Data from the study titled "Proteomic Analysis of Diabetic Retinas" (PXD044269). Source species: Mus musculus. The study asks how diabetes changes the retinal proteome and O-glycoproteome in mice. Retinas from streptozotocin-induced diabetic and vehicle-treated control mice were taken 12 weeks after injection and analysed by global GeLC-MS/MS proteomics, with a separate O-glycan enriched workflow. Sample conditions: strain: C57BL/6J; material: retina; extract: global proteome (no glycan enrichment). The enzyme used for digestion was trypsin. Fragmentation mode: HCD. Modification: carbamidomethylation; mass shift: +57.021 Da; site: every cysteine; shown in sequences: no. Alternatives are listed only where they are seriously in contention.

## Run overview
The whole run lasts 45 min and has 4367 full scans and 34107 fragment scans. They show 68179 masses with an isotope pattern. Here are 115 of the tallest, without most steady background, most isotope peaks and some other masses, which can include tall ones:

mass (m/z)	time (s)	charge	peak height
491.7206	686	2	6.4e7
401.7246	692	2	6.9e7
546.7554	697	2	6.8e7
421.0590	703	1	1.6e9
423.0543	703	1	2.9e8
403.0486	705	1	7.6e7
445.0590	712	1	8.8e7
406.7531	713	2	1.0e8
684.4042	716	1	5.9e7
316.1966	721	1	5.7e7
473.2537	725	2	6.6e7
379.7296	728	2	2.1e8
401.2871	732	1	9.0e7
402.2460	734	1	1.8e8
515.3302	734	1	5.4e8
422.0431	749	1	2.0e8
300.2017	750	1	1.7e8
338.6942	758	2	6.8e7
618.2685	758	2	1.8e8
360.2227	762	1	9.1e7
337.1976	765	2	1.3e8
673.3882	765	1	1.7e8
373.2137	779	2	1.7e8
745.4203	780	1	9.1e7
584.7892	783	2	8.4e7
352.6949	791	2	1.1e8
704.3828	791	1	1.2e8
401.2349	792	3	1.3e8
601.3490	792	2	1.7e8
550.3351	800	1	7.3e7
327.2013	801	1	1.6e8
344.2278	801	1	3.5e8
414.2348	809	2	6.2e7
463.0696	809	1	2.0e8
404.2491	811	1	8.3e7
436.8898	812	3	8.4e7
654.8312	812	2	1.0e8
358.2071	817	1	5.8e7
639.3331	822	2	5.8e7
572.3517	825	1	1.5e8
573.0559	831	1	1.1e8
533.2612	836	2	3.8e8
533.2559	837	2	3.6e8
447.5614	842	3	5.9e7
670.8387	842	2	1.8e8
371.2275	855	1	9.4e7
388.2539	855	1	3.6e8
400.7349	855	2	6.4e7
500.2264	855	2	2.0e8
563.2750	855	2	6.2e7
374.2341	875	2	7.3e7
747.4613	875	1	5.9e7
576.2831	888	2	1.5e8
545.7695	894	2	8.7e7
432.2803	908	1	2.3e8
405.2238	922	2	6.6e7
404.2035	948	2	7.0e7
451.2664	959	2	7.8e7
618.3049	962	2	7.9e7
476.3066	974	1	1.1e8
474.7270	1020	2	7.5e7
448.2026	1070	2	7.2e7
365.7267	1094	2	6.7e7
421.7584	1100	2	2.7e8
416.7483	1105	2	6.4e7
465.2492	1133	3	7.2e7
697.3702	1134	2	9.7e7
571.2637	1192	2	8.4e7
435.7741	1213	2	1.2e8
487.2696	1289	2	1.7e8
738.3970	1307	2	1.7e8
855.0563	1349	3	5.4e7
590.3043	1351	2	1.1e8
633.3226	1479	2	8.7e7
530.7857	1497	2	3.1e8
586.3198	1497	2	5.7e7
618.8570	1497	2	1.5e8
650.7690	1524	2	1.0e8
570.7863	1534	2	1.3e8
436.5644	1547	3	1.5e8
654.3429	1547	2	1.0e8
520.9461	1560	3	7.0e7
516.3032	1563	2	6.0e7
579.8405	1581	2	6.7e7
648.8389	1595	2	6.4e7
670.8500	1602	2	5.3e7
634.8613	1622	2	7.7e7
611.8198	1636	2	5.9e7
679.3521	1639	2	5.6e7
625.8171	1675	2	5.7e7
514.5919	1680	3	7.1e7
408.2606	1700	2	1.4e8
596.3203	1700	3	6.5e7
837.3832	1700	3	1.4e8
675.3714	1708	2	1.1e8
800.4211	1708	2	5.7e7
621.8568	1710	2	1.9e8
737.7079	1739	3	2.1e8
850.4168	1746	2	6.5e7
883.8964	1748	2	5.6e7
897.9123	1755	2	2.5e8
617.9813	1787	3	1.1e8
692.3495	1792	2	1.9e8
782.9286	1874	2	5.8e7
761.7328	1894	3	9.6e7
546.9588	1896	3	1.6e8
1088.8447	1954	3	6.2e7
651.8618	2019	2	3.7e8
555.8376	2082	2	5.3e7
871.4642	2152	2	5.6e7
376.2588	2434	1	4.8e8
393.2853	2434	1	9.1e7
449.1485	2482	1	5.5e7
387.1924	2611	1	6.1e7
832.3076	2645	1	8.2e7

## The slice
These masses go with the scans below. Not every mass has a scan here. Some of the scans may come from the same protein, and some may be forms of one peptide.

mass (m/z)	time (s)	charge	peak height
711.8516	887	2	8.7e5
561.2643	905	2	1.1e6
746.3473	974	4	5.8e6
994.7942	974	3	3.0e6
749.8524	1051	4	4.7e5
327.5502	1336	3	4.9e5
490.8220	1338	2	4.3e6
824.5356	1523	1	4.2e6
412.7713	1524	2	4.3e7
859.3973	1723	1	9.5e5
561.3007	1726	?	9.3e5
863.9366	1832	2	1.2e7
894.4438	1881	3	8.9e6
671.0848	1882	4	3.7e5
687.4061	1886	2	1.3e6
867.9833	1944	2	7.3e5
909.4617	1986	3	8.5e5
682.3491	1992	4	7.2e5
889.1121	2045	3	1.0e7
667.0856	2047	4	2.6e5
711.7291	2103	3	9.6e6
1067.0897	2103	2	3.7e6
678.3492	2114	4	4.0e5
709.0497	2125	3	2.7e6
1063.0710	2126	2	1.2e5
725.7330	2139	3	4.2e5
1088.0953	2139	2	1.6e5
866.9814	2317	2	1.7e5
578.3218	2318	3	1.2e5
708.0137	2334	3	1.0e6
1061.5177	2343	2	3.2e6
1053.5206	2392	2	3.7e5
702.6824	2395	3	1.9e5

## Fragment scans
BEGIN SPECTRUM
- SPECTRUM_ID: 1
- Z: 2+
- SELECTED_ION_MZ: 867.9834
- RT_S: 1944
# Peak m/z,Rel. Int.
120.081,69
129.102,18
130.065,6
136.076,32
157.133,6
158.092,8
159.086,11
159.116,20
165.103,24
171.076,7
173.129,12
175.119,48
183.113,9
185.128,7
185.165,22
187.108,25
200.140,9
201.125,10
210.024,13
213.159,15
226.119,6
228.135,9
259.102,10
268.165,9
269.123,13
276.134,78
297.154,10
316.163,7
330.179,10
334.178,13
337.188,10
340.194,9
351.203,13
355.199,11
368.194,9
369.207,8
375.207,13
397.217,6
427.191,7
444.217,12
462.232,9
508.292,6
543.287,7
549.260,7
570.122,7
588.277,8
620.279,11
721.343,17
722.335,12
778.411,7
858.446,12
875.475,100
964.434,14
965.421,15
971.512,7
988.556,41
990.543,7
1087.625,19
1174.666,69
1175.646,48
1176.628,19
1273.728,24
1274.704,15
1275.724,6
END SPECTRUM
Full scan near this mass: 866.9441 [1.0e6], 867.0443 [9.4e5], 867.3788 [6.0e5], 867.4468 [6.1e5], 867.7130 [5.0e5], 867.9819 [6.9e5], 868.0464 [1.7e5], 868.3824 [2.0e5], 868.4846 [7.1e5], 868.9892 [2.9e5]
Sequence: SVFQVSVLPGNVGYLR
ID confidence: 0.99
Alternatives: -
Ions assigned:
175.119	y1
508.292	y4
778.411	y7
875.475	y8
988.556	y9
1087.625	y10
1174.666	y11
1273.728	y12
187.108	b2
334.178	b3
462.232	b4
158.092	y1-NH3
858.446	y8-NH3
971.512	y9-NH3
316.163	b3-H2O
444.217	b4-H2O
543.287	b5-H2O
185.165	internal-VL-CO
200.140	internal-QV-CO
213.159	internal-VL
228.135	internal-QV
268.165	internal-LPG
269.123	internal-PGN
276.134	internal-FQ
368.194	internal-PGNV
588.277	internal-PGNVGY
120.081	imm F
136.076	imm Y

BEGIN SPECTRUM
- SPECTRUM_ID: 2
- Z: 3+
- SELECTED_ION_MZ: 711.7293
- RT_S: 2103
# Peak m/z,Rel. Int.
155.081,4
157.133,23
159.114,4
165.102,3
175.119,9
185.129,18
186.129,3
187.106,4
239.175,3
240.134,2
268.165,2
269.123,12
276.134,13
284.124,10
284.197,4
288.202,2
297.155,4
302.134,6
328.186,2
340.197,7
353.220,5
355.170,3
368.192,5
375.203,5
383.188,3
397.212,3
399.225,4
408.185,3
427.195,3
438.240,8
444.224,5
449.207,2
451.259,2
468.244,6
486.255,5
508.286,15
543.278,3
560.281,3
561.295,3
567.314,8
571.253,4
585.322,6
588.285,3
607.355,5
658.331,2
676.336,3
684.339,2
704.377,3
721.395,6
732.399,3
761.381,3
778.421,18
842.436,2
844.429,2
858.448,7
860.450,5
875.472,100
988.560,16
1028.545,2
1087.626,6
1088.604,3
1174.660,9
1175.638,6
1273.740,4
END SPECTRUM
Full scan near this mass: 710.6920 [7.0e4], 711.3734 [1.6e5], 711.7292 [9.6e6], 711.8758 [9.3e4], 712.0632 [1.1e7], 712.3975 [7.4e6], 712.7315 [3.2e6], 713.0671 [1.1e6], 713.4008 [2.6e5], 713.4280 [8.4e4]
Relative to scan 1, the neutral mass is about 398.21 Da heavier. Recurring here: that scan's y1, y4, y7, y8, y9, y10, y11 and y12. Moved by the same mass: scan 1's b2 to 585.322 (b6 here), b3 to 732.399 (b7 here), b4 to 860.450 (b8 here).
Sequence: ALVDSVFQVSVLPGNVGYLR
ID confidence: 0.99
Alternatives: -
Ions assigned:
175.119	y1
288.202	y2
451.259	y3
508.286	y4
607.355	y5
721.395	y6
778.421	y7
875.472	y8
438.240	y8²⁺
988.560	y9
1087.626	y10
1174.660	y11
1273.740	y12
185.129	b2
284.197	b3
399.225	b4
486.255	b5
585.322	b6
732.399	b7
860.450	b8
704.377	y6-NH3
858.448	y8-NH3
468.244	b5-H2O
567.314	b6-H2O
842.436	b8-H2O
1028.545	b10-H2O
157.133	a2
155.081	internal-PG
159.114	internal-SV-CO
187.106	internal-SV
268.165	internal-LPG
269.123	internal-PGN
276.134	internal-FQ
284.124	internal-VDS-H2O
302.134	internal-VDS
328.186	internal-LVD
368.192	internal-PGNV
375.203	internal-VFQ

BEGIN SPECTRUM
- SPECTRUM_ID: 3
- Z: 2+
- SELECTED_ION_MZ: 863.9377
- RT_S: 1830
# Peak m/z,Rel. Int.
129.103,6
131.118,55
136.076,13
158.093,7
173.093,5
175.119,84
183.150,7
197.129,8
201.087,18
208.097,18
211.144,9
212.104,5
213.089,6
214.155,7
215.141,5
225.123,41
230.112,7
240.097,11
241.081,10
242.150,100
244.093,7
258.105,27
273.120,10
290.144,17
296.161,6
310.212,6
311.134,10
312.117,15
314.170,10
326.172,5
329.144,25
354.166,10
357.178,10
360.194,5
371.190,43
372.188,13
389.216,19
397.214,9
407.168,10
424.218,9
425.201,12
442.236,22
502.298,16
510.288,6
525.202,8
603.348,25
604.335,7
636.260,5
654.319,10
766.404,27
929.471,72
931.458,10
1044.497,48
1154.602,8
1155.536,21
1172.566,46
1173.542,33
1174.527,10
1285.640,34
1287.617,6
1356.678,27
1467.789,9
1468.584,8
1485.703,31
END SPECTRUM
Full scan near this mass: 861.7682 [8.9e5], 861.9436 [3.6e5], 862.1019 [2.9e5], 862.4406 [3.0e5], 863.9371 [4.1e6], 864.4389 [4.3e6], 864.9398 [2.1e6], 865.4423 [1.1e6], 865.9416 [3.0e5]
Sequence: LQEALQDYYTLVDR
ID confidence: 0.99
Alternatives: -
Ions assigned:
175.119	y1
290.144	y2
389.216	y3
502.298	y4
603.348	y5
766.404	y6
929.471	y7
1044.497	y8
1172.566	y9
1285.640	y10
1356.678	y11
1485.703	y12
242.150	b2
371.190	b3
442.236	b4
158.093	y1-NH3
273.120	y2-NH3
372.188	y3-NH3
1155.536	y9-NH3
225.123	b2-NH3
354.166	b3-NH3
424.218	b4-H2O
425.201	b4-NH3
214.155	a2
173.093	internal-EA-CO
197.129	internal-TL-H2O
201.087	internal-EA
215.141	internal-TL
230.112	internal-QE-CO
240.097	internal-QE-H2O
244.093	internal-QD
258.105	internal-QE
296.161	internal-EAL-H2O
311.134	internal-QEA-H2O
314.170	internal-EAL
329.144	internal-QEA
357.178	internal-LQD
136.076	imm Y

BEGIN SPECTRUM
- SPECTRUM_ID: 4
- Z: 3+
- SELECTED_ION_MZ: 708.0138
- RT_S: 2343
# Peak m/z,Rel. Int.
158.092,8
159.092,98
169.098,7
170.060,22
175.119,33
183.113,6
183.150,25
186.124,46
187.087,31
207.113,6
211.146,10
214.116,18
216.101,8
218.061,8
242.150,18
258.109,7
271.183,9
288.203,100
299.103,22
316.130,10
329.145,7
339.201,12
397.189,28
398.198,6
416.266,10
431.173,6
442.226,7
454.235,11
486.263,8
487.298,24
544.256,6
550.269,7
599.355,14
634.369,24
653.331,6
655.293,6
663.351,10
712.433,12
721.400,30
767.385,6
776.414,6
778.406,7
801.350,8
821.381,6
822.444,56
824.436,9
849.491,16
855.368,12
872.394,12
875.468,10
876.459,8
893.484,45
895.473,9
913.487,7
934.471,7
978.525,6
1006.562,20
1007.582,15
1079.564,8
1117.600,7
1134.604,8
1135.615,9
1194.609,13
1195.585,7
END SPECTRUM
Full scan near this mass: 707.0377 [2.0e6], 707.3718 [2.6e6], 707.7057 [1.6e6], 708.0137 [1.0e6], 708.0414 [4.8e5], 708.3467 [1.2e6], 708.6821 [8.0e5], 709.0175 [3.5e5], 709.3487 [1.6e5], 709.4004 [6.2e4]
Sequence: (pyro)-QVWEPLQDTEHLIM(ox)DLR
ID confidence: 0.90
Alternatives: -
Ions assigned:
175.119	y1
288.203	y2
550.269	y4
663.351	y5
913.487	y7
397.189	b3
158.092	y1-NH3
599.355	y5-CH4SO
712.433	y6-CH4SO
849.491	y7-CH4SO
895.473	y7-H2O
1194.609	y10-CH4SO
183.113	a2
339.201	internal-PLQ
159.092	imm W

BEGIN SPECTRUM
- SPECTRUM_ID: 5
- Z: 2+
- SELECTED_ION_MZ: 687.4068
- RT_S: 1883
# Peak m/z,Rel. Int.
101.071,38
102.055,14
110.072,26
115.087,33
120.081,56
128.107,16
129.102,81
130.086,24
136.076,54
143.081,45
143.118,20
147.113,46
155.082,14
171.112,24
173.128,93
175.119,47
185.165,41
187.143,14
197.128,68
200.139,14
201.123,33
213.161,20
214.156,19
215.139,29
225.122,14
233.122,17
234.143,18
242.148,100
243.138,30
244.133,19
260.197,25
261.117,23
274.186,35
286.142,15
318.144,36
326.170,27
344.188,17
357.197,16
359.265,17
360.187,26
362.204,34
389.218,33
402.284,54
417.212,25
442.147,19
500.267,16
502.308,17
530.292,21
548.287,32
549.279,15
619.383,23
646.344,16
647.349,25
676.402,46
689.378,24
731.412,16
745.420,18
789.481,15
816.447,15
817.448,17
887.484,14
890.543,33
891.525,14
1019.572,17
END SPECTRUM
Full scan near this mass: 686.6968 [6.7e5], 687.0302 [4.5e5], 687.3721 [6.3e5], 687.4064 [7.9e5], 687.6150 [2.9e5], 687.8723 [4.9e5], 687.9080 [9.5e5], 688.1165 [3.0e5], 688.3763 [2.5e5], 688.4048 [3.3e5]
Sequence: AAVLETLGPYVLK
ID confidence: 0.99
Alternatives: -
Ions assigned:
147.113	y1
260.197	y2
359.265	y3
619.383	y5
676.402	y6
789.481	y7
890.543	y8
1019.572	y9
143.081	b2
242.148	b3
129.102	y1-H2O
130.086	y1-NH3
115.087	a2
214.156	a3
318.144	internal-GPY
417.212	internal-GPYV
102.055	imm E
136.076	imm Y

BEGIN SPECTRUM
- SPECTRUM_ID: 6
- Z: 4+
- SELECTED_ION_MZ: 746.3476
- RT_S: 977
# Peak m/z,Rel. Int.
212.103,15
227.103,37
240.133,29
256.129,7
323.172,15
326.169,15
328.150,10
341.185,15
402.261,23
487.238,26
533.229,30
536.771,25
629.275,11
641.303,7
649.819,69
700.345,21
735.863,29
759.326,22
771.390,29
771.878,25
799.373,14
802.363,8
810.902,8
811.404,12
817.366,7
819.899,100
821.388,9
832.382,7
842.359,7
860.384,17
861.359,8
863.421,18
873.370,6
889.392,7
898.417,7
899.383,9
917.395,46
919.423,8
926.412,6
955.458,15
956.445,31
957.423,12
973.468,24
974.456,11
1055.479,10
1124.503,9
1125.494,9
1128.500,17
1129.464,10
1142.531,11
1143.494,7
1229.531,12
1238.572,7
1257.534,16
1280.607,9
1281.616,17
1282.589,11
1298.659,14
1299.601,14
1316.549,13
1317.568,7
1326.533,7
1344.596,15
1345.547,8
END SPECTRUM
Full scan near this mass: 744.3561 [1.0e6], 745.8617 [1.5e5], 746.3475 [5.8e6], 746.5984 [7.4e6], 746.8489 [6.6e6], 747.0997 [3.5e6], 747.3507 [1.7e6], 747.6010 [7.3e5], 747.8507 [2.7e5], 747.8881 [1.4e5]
Sequence: DSSSRPETGPNESPAATPEVPTEEDARR
ID confidence: 0.99
Alternatives: -
Ions assigned:
402.261	y3
973.468	y8
487.238	y8²⁺
536.771	y9²⁺
1298.659	y11
649.819	y11²⁺
700.345	y12²⁺
735.863	y13²⁺
771.390	y14²⁺
819.899	y15²⁺
863.421	y16²⁺
898.417	y25³⁺
956.445	y27³⁺
533.229	b5
759.326	b7
860.384	b8
917.395	b9
1128.500	b11
1257.534	b12
629.275	b12²⁺
955.458	y8-H2O
1280.607	y11-H2O
1281.616	y11-NH3
641.303	y11-NH3²⁺
810.902	y15-H2O²⁺
811.404	y15-NH3²⁺
919.423	y17-NH3²⁺
842.359	b8-H2O
899.383	b9-H2O
1326.533	b13-H2O
1317.568	b26-H2O²⁺
832.382	a8
1229.531	a12
212.103	internal-PN
227.103	internal-PE
240.133	internal-PAA
256.129	internal-TGP
326.169	internal-PEV
328.150	internal-PET
341.185	internal-PAAT

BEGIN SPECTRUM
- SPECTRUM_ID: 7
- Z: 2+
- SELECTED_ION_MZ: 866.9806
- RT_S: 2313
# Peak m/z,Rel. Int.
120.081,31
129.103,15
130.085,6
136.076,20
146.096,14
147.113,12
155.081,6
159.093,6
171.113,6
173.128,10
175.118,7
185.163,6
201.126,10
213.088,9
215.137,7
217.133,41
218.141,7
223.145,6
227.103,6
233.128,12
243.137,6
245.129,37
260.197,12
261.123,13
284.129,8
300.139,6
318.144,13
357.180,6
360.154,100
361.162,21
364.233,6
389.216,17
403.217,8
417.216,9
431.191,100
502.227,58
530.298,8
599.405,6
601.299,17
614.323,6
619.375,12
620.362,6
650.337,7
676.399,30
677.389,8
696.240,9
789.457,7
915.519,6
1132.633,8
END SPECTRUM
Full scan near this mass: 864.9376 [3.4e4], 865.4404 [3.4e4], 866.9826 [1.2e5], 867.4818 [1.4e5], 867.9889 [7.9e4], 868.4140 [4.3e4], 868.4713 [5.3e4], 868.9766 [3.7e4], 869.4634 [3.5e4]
Relative to scan 5, the neutral mass is about 359.15 Da heavier. Shared peaks include scan 5's y1, y2, y5 and y6. Shifted by that mass: scan 5's b2 to 502.227 (b5 here), b3 to 601.299 (b6 here).
Sequence: (+26)-FADAAVLETLGPYVLK
ID confidence: 0.90
Alternatives: -
Ions assigned:
147.113	y1
260.197	y2
619.375	y5
676.399	y6
245.129	b2
360.154	b3
431.191	b4
502.227	b5
601.299	b6
129.103	y1-H2O
130.085	y1-NH3
146.096	a1
217.133	a2
155.081	internal-GP
171.113	internal-AV
215.137	internal-TL
233.128	internal-PY-CO
261.123	internal-PY
318.144	internal-GPY
120.081	imm F
136.076	imm Y

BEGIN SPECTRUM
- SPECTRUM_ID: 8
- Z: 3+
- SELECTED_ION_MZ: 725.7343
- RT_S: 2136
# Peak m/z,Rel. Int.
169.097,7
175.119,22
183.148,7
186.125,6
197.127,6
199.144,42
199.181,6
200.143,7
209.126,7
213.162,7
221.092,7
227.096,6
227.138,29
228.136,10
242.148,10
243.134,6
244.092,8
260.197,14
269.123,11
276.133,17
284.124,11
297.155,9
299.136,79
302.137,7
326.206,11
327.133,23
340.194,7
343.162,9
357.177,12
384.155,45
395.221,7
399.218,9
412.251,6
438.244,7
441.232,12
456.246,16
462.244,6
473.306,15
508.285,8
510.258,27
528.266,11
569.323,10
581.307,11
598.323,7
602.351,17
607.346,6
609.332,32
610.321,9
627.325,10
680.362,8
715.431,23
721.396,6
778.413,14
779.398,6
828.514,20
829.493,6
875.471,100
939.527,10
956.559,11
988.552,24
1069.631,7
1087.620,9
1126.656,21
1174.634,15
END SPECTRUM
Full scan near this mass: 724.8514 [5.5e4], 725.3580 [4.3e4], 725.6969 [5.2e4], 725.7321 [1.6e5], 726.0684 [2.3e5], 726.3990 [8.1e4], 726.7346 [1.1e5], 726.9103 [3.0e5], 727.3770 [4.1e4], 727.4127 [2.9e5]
Against scan 2, the neutral mass is about 42.02 Da heavier. The peaks in common include scan 2's y4, y5, y6, y7, y8, y8²⁺, y9 and y10. Moved by the same mass: that scan's b2 to 227.138, b3 to 326.206, b4 to 441.232, b5 to 528.266, b6 to 627.325.
Sequence: (ac)-ALVDSVFQVSVLPGNVGYLR
ID confidence: 0.90
Alternatives: -
Ions assigned:
175.119	y1
508.285	y4
607.346	y5
721.396	y6
778.413	y7
875.471	y8
438.244	y8²⁺
988.552	y9
1087.620	y10
227.138	b2
326.206	b3
441.232	b4
528.266	b5
627.325	b6
209.126	b2-H2O
510.258	b5-H2O
199.144	a2
269.123	internal-PGN

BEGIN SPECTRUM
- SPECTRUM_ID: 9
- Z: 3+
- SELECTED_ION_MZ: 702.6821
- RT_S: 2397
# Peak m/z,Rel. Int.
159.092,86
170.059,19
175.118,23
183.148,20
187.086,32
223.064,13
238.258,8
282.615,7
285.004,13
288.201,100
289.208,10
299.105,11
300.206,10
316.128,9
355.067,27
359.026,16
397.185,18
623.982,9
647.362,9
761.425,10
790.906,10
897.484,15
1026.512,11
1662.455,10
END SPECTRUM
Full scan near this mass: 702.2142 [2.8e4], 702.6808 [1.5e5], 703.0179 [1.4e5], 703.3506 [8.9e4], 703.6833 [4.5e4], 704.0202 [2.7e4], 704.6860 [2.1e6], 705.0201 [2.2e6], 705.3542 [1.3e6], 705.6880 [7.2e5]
Compared with scan 4, the neutral mass is about 16.00 Da lighter. Shared peaks include that scan's b3, y1 and y2. Moved by the same mass: that scan's y7 to 897.484.
Sequence: (pyro)-QVWEPLQDTEHLIMDLR
ID confidence: 0.90
Alternatives: -
Ions assigned:
175.118	y1
288.201	y2
897.484	y7
790.906	y13²⁺
397.185	b3
316.128	internal-WE
159.092	imm W

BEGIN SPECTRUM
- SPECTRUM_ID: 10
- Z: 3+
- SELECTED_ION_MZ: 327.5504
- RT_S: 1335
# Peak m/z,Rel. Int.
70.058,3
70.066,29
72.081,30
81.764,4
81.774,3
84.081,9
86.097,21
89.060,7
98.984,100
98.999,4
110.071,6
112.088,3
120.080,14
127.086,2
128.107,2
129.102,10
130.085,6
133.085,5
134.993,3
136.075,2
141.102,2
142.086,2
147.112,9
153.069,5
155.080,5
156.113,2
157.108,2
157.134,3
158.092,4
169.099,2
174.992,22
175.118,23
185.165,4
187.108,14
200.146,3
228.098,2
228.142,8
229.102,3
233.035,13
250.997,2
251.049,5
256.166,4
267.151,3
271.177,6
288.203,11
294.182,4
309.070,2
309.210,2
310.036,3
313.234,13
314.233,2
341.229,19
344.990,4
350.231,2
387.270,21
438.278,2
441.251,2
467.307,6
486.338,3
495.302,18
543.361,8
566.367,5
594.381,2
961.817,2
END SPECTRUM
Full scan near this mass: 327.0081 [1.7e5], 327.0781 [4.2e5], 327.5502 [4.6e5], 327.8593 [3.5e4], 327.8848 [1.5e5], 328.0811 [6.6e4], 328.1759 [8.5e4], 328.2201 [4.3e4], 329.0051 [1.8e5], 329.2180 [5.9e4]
Sequence: RALPGVVLR
ID confidence: 0.99
Alternatives: -
Ions assigned:
175.118	y1
288.203	y2
387.270	y3
486.338	y4
543.361	y5
228.142	b2
341.229	b3
438.278	b4
495.302	b5
157.108	y1-H2O
158.092	y1-NH3
271.177	y2-NH3
313.234	a3
467.307	a5
127.086	internal-PG-CO
155.080	internal-PG
256.166	internal-GVV
70.066	imm P
72.081	imm V
86.097	imm L/I
112.088	imm R-NH3

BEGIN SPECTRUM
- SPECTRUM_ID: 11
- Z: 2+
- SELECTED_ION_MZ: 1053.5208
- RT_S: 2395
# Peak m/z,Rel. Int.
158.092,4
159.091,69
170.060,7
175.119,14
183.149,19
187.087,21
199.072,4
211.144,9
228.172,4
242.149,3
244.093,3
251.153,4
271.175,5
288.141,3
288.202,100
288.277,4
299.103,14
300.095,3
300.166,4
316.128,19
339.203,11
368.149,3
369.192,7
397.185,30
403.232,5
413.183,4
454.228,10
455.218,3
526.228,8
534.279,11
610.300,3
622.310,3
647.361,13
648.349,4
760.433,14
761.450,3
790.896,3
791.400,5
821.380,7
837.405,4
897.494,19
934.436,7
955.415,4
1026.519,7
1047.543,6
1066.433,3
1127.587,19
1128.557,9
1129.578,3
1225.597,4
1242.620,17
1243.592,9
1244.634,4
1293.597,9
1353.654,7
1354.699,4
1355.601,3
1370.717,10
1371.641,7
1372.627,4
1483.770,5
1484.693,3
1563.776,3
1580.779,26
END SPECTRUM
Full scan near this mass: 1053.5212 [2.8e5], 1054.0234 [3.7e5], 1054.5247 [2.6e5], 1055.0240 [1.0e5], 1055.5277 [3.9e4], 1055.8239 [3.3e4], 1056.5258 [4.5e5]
Same neutral mass as scan 9, in a different charge state and at about the same time. Shared peaks include that scan's b3, y1, y2, y7 and y13²⁺.
Sequence: (pyro)-QVWEPLQDTEHLIMDLR
ID confidence: 0.99
Alternatives: -
Ions assigned:
175.119	y1
288.202	y2
403.232	y3
534.279	y4
647.361	y5
760.433	y6
897.494	y7
1127.587	y9
1242.620	y10
1483.770	y12
1580.779	y13
790.896	y13²⁺
397.185	b3
526.228	b4
158.092	y1-NH3
271.175	y2-NH3
1225.597	y10-NH3
1353.654	y11-NH3
1563.776	y13-NH3
369.192	a3
183.149	internal-PL-CO
211.144	internal-PL
242.149	internal-LQ
244.093	internal-QD
316.128	internal-WE
339.203	internal-PLQ
413.183	internal-WEP
454.228	internal-PLQD
159.091	imm W
791.400	y13²⁺+i

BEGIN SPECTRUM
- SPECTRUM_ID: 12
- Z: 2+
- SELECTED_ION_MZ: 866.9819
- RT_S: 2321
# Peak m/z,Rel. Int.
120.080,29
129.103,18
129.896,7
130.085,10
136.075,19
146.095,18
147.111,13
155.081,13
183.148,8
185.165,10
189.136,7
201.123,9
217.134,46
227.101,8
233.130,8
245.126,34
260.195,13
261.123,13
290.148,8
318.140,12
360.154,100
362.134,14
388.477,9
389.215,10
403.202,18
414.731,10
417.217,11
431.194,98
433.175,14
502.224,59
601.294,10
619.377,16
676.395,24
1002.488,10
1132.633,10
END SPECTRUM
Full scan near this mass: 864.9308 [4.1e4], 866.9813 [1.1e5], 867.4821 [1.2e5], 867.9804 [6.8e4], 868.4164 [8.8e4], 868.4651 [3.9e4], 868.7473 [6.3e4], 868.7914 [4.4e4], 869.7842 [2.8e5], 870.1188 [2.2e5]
The same precursor as scan 7 and at about the same time. Recurring here: scan 7's b3, b4, b5, b6, y1, y2, y5 and y6.
Sequence: (+26)-FADAAVLETLGPYVLK
ID confidence: 0.90
Alternatives: -
Ions assigned:
147.111	y1
260.195	y2
619.377	y5
676.395	y6
245.126	b2
360.154	b3
431.194	b4
502.224	b5
601.294	b6
130.085	y1-NH3
146.095	a1
217.134	a2
155.081	internal-GP
261.123	internal-PY
318.140	internal-GPY
120.080	imm F
136.075	imm Y

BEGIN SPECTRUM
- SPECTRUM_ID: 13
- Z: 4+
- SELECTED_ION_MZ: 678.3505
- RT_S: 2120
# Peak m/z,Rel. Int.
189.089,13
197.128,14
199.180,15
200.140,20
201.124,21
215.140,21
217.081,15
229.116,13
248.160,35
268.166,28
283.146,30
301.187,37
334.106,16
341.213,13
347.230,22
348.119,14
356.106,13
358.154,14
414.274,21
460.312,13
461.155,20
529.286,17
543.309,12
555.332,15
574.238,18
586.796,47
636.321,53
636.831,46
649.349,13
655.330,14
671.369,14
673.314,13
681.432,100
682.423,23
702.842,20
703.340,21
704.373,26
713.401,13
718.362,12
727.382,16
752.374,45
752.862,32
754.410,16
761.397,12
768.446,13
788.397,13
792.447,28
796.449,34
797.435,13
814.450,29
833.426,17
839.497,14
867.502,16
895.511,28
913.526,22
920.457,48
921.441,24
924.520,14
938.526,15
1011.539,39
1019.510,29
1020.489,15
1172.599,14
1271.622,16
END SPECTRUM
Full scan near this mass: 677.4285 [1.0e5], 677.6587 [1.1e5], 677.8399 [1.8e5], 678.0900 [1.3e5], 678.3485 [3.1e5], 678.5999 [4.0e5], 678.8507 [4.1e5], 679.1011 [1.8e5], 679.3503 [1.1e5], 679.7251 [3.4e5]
Sequence: VPGLLHHLASMDYSAVVSEEDLVTK
ID confidence: 0.90
Alternatives: -
Ions assigned:
248.160	y2
347.230	y3
460.312	y4
704.373	y6
833.426	y7
920.457	y8
1019.510	y9
1172.599	y21²⁺
197.128	b2
636.321	b12²⁺
586.796	y11-NH3²⁺
752.374	b14-H2O²⁺
268.166	internal-PGL
334.106	internal-SMD

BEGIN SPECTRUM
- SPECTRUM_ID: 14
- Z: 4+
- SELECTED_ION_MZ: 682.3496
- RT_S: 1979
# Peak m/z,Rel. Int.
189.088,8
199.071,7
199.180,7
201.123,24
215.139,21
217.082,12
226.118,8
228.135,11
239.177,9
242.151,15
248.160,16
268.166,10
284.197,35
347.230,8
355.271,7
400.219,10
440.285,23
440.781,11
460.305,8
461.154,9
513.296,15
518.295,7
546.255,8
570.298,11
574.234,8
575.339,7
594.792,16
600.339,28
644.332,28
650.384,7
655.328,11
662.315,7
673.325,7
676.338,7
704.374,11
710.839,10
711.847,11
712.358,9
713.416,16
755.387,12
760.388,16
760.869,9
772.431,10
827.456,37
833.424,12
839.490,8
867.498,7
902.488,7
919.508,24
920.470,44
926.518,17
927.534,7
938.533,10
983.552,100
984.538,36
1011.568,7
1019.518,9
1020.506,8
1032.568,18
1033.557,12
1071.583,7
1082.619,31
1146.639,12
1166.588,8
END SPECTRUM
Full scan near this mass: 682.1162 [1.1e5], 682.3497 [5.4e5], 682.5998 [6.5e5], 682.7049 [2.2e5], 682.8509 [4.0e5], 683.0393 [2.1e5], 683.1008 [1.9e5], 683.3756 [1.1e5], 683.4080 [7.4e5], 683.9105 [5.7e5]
Compared with scan 13, the neutral mass is about 16.00 Da heavier. Recurring here: scan 13's y2, y3, y4, y6, y7, y8 and y9. Moved by the same mass, divided by the ion's charge: that scan's b12²⁺ to 644.332.
Sequence: VPGLLHHLASM(ox)DYSAVVSEEDLVTK
ID confidence: 0.90
Alternatives: -
Ions assigned:
248.160	y2
347.230	y3
460.305	y4
575.339	y5
704.374	y6
833.424	y7
920.470	y8
1019.518	y9
513.296	b10²⁺
644.332	b12²⁺
711.847	y13-NH3²⁺

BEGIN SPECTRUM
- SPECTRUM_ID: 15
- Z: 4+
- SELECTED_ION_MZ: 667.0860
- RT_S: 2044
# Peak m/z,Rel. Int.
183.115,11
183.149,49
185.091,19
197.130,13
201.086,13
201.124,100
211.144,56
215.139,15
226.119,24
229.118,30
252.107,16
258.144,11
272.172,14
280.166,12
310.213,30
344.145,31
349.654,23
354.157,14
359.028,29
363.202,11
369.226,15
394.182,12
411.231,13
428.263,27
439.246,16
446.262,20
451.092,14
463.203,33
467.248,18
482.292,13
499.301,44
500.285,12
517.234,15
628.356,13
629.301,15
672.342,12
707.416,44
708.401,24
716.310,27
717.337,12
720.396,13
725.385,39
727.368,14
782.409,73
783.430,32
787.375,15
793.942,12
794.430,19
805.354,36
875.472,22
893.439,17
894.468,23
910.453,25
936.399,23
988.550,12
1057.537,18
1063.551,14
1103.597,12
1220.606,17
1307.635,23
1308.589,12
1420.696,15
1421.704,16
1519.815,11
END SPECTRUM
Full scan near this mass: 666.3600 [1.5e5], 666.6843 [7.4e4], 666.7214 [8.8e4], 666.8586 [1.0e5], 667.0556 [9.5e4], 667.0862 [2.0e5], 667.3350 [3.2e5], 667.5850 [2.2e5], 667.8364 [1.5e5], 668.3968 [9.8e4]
Sequence: HNPGGPSSAMPLVLSYFQGPEAGPVR
ID confidence: 0.99
Alternatives: -
Ions assigned:
428.263	y4
499.301	y5
725.385	y7
363.202	y7²⁺
782.409	y8
1057.537	y10
1220.606	y11
1307.635	y12
1420.696	y13
1519.815	y14
252.107	b2
463.203	b5
805.354	b9
936.399	b10
517.234	b11²⁺
411.231	y4-NH3
893.439	y9-NH3
716.310	b8-H2O
394.182	b9-H2O²⁺
226.119	internal-AGP
310.213	internal-PLV
1421.704	y13+i

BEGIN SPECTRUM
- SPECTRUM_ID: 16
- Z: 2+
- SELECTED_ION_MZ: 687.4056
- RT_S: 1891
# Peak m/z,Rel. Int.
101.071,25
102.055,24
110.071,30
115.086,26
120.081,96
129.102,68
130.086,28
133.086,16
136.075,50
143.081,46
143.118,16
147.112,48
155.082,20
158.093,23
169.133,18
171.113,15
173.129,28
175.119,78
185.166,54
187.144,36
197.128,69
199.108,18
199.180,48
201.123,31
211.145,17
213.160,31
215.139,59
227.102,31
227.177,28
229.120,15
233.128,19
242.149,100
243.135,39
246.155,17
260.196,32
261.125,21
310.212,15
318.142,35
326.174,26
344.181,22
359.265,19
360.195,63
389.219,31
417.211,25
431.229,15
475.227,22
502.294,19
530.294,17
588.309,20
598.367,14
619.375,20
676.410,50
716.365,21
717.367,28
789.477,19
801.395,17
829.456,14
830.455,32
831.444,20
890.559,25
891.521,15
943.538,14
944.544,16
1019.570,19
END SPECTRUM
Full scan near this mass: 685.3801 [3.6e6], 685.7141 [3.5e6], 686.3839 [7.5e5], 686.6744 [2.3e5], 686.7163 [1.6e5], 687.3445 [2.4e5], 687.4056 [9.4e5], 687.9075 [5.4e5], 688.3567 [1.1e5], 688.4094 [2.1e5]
Same precursor as scan 5 and at about the same time. Shared peaks include scan 5's b3, y1, y2, y3, y5, y6, y7 and y9.
Sequence: AAVLETLGPYVLK
ID confidence: 0.99
Alternatives: -
Ions assigned:
147.112	y1
260.196	y2
359.265	y3
619.375	y5
676.410	y6
789.477	y7
1019.570	y9
143.081	b2
242.149	b3
129.102	y1-H2O
130.086	y1-NH3
115.086	a2
318.142	internal-GPY
344.181	internal-LET
417.211	internal-GPYV
431.229	internal-LGPY
102.055	imm E
136.075	imm Y

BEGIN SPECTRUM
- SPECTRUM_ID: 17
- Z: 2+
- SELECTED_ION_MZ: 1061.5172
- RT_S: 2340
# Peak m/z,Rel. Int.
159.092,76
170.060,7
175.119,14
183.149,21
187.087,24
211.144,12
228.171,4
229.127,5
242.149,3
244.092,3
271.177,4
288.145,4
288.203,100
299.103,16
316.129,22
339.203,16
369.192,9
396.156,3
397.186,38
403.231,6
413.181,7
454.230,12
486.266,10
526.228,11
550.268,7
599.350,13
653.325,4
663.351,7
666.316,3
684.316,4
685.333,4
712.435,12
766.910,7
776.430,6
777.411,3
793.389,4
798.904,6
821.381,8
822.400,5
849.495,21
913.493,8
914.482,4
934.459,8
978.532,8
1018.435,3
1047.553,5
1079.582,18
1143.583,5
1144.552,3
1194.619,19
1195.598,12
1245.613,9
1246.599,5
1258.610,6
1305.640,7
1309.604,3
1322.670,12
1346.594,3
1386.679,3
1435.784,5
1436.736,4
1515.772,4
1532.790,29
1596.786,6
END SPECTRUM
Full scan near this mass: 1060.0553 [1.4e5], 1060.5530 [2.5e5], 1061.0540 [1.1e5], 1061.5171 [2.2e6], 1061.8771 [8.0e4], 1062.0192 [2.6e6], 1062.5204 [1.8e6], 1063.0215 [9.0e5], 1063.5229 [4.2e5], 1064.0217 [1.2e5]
The same neutral mass as scan 4, in a different charge state and at about the same time. Recurring here: scan 4's b3, y1, y2, y4, y5 and y7.
Sequence: (pyro)-QVWEPLQDTEHLIM(ox)DLR
ID confidence: 0.99
Alternatives: -
Ions assigned:
175.119	y1
288.203	y2
403.231	y3
550.268	y4
663.351	y5
776.430	y6
913.493	y7
1143.583	y9
1258.610	y10
1386.679	y11
1596.786	y13
798.904	y13²⁺
397.186	b3
526.228	b4
1346.594	b11
271.177	y2-NH3
486.266	y4-CH4SO
599.350	y5-CH4SO
712.435	y6-CH4SO
849.495	y7-CH4SO
978.532	y8-CH4SO
1079.582	y9-CH4SO
1322.670	y11-CH4SO
685.333	y11-NH3²⁺
766.910	y13-CH4SO²⁺
369.192	a3
183.149	internal-PL-CO
211.144	internal-PL
242.149	internal-LQ
244.092	internal-QD
316.129	internal-WE
339.203	internal-PLQ
413.181	internal-WEP
454.230	internal-PLQD
684.316	internal-PLQDTE
159.092	imm W

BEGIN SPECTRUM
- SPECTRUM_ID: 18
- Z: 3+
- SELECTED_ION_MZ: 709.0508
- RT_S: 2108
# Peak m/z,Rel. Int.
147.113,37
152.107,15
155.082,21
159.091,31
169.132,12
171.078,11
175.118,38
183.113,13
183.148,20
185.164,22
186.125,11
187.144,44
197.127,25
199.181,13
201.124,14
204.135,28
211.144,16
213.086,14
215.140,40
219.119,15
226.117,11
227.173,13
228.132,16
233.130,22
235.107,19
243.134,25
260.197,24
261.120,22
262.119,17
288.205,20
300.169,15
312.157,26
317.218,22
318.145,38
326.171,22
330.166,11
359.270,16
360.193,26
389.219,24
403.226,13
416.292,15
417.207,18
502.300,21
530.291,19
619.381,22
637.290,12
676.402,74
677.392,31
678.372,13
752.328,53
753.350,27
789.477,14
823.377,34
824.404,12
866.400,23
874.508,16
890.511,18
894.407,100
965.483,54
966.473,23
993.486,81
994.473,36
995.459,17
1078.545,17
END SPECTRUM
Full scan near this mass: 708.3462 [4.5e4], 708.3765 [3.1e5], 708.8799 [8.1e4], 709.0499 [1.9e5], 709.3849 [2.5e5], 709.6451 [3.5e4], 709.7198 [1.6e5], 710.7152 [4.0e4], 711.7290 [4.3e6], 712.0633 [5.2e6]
Relative to scan 5, this peptide measures about 751.33 Da heavier. The peaks in common include scan 5's y1, y2, y3, y5, y6 and y7. Shifted by that mass: scan 5's b2 to 894.407 (b8 here), b3 to 993.486 (b9 here).
Sequence: FDRFADAAVLETLGPYVLK
ID confidence: 0.99
Alternatives: -
Ions assigned:
147.113	y1
260.197	y2
359.270	y3
619.381	y5
676.402	y6
789.477	y7
752.328	b6
823.377	b7
894.407	b8
993.486	b9
235.107	a2
965.483	a9
318.145	internal-GPY
360.193	internal-PYV

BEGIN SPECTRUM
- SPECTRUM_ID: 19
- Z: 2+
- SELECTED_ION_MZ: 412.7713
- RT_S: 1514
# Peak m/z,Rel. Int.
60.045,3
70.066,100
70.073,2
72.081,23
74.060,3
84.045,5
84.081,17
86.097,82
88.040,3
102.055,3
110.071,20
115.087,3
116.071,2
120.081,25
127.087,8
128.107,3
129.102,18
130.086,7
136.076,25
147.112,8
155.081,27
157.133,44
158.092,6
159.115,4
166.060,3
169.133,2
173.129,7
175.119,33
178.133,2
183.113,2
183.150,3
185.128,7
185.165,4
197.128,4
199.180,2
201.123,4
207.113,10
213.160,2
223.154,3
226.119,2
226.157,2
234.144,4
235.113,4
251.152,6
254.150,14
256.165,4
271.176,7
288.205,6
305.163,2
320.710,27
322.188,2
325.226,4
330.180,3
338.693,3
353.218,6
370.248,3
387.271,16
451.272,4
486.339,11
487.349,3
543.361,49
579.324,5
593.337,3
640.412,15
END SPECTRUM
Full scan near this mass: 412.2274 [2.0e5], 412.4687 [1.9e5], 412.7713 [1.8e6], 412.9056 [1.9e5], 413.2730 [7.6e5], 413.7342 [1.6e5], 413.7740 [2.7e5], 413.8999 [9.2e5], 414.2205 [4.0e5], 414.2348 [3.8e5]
Against scan 10, this peptide measures about 156.10 Da lighter. The peaks in common include scan 10's y1, y2, y3, y4 and y5. Moved by the same mass: scan 10's b3 to 185.128 (b2 here).
Sequence: ALPGVVLR
ID confidence: 0.99
Alternatives: -
Ions assigned:
175.119	y1
288.205	y2
387.271	y3
486.339	y4
543.361	y5
640.412	y6
320.710	y6²⁺
185.128	b2
158.092	y1-NH3
271.176	y2-NH3
370.248	y3-NH3
157.133	a2
127.087	internal-PG-CO
155.081	internal-PG
185.165	internal-VL-CO
213.160	internal-VL
254.150	internal-PGV
256.165	internal-GVV
353.218	internal-PGVV
70.066	imm P
72.081	imm V
86.097	imm L/I

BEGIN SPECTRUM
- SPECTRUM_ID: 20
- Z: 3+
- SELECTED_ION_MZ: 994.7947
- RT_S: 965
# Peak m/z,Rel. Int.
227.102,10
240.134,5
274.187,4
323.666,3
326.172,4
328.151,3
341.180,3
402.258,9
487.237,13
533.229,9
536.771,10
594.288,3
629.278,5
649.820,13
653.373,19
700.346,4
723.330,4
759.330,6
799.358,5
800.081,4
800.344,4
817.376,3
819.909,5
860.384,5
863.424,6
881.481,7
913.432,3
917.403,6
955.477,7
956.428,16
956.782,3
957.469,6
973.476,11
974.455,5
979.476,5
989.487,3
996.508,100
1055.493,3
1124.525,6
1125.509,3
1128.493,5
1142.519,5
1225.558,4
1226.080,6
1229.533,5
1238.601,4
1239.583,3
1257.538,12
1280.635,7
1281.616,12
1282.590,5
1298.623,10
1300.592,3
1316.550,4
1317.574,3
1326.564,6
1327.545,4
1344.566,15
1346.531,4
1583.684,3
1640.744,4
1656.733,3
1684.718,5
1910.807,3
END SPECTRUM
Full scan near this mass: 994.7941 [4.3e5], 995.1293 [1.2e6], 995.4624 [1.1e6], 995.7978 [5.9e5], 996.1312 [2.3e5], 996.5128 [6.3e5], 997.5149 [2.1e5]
Same neutral mass as scan 6, at another charge and at about the same time. The peaks in common include scan 6's y3, y8, y8²⁺, y9²⁺, y11²⁺, y12²⁺, y15²⁺ and y16²⁺.
Sequence: DSSSRPETGPNESPAATPEVPTEEDARR
ID confidence: 0.99
Alternatives: -
Ions assigned:
402.258	y3
323.666	y5²⁺
973.476	y8
487.237	y8²⁺
536.771	y9²⁺
1298.623	y11
649.820	y11²⁺
700.346	y12²⁺
819.909	y15²⁺
863.424	y16²⁺
1225.558	y23²⁺
533.229	b5
759.330	b7
860.384	b8
917.403	b9
1128.493	b11
1257.538	b12
629.278	b12²⁺
1344.566	b13
1583.684	b16
1684.718	b17
1910.807	b19
1326.564	b26²⁺
955.477	y8-H2O
956.428	y8-NH3
1055.493	y9-NH3
1280.635	y11-H2O
1281.616	y11-NH3
1327.545	b13-NH3
1317.574	b26-H2O²⁺
1229.533	a12
227.102	internal-PE
240.134	internal-PAA
326.172	internal-PEV
328.151	internal-PET
341.180	internal-PAAT

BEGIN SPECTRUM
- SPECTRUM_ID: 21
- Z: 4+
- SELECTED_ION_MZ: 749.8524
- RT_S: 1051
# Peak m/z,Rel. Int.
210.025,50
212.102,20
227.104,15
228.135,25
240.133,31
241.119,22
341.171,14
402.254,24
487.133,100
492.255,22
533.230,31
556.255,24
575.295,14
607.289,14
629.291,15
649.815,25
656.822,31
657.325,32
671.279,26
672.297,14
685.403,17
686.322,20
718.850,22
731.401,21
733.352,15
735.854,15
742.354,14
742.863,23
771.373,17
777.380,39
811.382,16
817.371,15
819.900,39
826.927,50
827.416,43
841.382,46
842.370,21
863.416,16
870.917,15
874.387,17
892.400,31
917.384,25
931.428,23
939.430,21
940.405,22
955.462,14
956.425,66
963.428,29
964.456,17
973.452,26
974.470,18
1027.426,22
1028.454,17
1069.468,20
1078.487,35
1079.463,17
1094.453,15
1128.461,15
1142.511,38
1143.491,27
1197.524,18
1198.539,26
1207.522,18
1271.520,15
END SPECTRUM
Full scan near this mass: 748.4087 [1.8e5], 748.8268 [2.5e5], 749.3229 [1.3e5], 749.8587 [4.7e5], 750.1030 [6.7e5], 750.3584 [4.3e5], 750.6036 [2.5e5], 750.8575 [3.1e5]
Sequence: DSSSRPE(me)TGPNESPAATPEVPTEEDARR
ID confidence: 0.20
Alternatives: DSSSRPETGPNE(me)SPAATPEVPTEEDARR (0.15)
Ions assigned, taking the likeliest candidate:
402.254	y3
973.452	y8
649.815	y11²⁺
735.854	y13²⁺
771.373	y14²⁺
819.900	y15²⁺
863.416	y16²⁺
533.230	b5
874.387	b8
1028.454	b10
1142.511	b11
1271.520	b12
629.291	y5-NH3
955.462	y8-H2O
956.425	y8-NH3
811.382	y15-NH3²⁺
671.279	b13-NH3²⁺
240.133	internal-PAA

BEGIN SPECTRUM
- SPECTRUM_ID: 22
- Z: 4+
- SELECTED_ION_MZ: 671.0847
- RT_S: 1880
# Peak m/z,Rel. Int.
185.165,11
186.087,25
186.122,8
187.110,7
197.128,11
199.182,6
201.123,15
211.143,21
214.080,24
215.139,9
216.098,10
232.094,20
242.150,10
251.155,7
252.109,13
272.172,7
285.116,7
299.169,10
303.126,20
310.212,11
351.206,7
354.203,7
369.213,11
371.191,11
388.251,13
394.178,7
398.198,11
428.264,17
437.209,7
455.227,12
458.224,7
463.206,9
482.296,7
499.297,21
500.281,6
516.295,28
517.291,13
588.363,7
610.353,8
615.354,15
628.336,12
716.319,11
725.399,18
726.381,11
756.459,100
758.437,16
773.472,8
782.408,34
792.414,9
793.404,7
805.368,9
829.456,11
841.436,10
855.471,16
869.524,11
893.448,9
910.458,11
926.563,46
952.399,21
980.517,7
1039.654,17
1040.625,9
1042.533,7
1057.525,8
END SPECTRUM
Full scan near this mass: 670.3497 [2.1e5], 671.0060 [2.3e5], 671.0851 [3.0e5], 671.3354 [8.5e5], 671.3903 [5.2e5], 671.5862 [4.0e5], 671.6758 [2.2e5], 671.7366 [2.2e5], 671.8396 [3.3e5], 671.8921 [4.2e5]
Compared with scan 15, this peptide measures about 15.99 Da heavier. Shared peaks include that scan's b2, b5, b9, y4, y5, y7, y8 and y10. Moved by the same mass: scan 15's b10 to 952.399.
Sequence: HNPGGPSSAM(ox)PLVLSYFQGPEAGPVR
ID confidence: 0.90
Alternatives: -
Ions assigned:
186.122	y3²⁺
428.264	y4
499.297	y5
628.336	y6
725.399	y7
782.408	y8
910.458	y9
1057.525	y10
252.109	b2
463.206	b5
805.368	b9
952.399	b10
893.448	y9-NH3
716.319	b8-H2O
394.178	b9-H2O²⁺
310.212	internal-PLV

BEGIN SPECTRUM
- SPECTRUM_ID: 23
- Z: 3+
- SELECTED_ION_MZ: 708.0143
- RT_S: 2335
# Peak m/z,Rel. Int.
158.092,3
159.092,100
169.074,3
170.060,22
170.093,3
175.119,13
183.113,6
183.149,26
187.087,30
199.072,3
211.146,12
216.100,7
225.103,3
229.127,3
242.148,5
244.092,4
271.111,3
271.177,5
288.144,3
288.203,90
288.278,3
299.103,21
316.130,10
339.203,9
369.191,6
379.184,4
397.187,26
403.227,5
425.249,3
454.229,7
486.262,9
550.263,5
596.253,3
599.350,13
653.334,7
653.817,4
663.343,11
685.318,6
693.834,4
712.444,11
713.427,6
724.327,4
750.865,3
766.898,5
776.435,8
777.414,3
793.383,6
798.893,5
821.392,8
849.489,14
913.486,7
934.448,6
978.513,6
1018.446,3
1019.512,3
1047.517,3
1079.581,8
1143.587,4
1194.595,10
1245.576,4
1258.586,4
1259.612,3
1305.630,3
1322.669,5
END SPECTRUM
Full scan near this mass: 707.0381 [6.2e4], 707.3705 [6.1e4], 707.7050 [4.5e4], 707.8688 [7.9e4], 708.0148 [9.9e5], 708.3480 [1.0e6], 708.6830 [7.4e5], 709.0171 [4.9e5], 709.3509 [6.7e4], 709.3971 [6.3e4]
Same neutral mass as scan 17, at another charge and at about the same time. The peaks in common include that scan's y3, y4, y5, y6, y7, y9, y10 and y13²⁺.
Sequence: (pyro)-QVWEPLQDTEHLIM(ox)DLR
ID confidence: 0.99
Alternatives: -
Ions assigned:
175.119	y1
288.203	y2
403.227	y3
550.263	y4
663.343	y5
776.435	y6
913.486	y7
1143.587	y9
1258.586	y10
693.834	y11²⁺
798.893	y13²⁺
397.187	b3
158.092	y1-NH3
271.177	y2-NH3
486.262	y4-CH4SO
599.350	y5-CH4SO
849.489	y7-CH4SO
1079.581	y9-CH4SO
1322.669	y11-CH4SO
685.318	y11-NH3²⁺
766.898	y13-CH4SO²⁺
183.113	a2
369.191	a3
242.148	internal-LQ
244.092	internal-QD
316.130	internal-WE
339.203	internal-PLQ
454.229	internal-PLQD
159.092	imm W

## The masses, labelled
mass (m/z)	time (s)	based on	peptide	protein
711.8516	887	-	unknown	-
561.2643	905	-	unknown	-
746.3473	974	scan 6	DSSSRPETGPNESPAATPEVPTEEDARR	Rbp3
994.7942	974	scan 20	DSSSRPETGPNESPAATPEVPTEEDARR	Rbp3
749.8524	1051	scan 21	DSSSRPE(me)TGPNESPAATPEVPTEEDARR (only a guess)	Rbp3, if the peptide is right
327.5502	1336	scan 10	RALPGVVLR	Rbp3
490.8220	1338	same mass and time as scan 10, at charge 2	RALPGVVLR	Rbp3
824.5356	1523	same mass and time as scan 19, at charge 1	ALPGVVLR	Rbp3
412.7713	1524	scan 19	ALPGVVLR	Rbp3
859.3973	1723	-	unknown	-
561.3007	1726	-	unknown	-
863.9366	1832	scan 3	LQEALQDYYTLVDR	Rbp3
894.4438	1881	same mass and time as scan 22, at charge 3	HNPGGPSSAM(ox)PLVLSYFQGPEAGPVR	Rbp3
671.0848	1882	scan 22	HNPGGPSSAM(ox)PLVLSYFQGPEAGPVR	Rbp3
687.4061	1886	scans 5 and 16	AAVLETLGPYVLK	Rbp3
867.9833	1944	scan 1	SVFQVSVLPGNVGYLR	Rbp3
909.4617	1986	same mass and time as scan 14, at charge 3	VPGLLHHLASM(ox)DYSAVVSEEDLVTK	Rbp3
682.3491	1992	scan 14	VPGLLHHLASM(ox)DYSAVVSEEDLVTK	Rbp3
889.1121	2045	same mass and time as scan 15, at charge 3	HNPGGPSSAMPLVLSYFQGPEAGPVR	Rbp3
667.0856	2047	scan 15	HNPGGPSSAMPLVLSYFQGPEAGPVR	Rbp3
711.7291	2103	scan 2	ALVDSVFQVSVLPGNVGYLR	Rbp3
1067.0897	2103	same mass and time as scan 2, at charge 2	ALVDSVFQVSVLPGNVGYLR	Rbp3
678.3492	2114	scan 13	VPGLLHHLASMDYSAVVSEEDLVTK	Rbp3
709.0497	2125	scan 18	FDRFADAAVLETLGPYVLK	Rbp3
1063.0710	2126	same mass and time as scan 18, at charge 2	FDRFADAAVLETLGPYVLK	Rbp3
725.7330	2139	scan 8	(ac)-ALVDSVFQVSVLPGNVGYLR	Rbp3
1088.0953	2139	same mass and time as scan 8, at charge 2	(ac)-ALVDSVFQVSVLPGNVGYLR	Rbp3
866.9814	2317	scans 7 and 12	(+26)-FADAAVLETLGPYVLK	Rbp3
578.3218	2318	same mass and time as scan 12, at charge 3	(+26)-FADAAVLETLGPYVLK	Rbp3
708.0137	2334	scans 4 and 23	(pyro)-QVWEPLQDTEHLIM(ox)DLR	Rbp3
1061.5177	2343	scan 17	(pyro)-QVWEPLQDTEHLIM(ox)DLR	Rbp3
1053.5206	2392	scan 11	(pyro)-QVWEPLQDTEHLIMDLR	Rbp3
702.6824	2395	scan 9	(pyro)-QVWEPLQDTEHLIMDLR	Rbp3

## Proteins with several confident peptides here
- Scans 1, 2, 3, 4, 5, 6, 7, 8, 9, 10, 11, 12, 13, 14, 15, 16, 17, 18, 19, 20, 22 and 23: 12 peptides of Retinol-binding protein 3 (Rbp3, P49194). These scans cover residues 324-371 and 394-503 of its 1234 residues. Scan 21 may belong here too.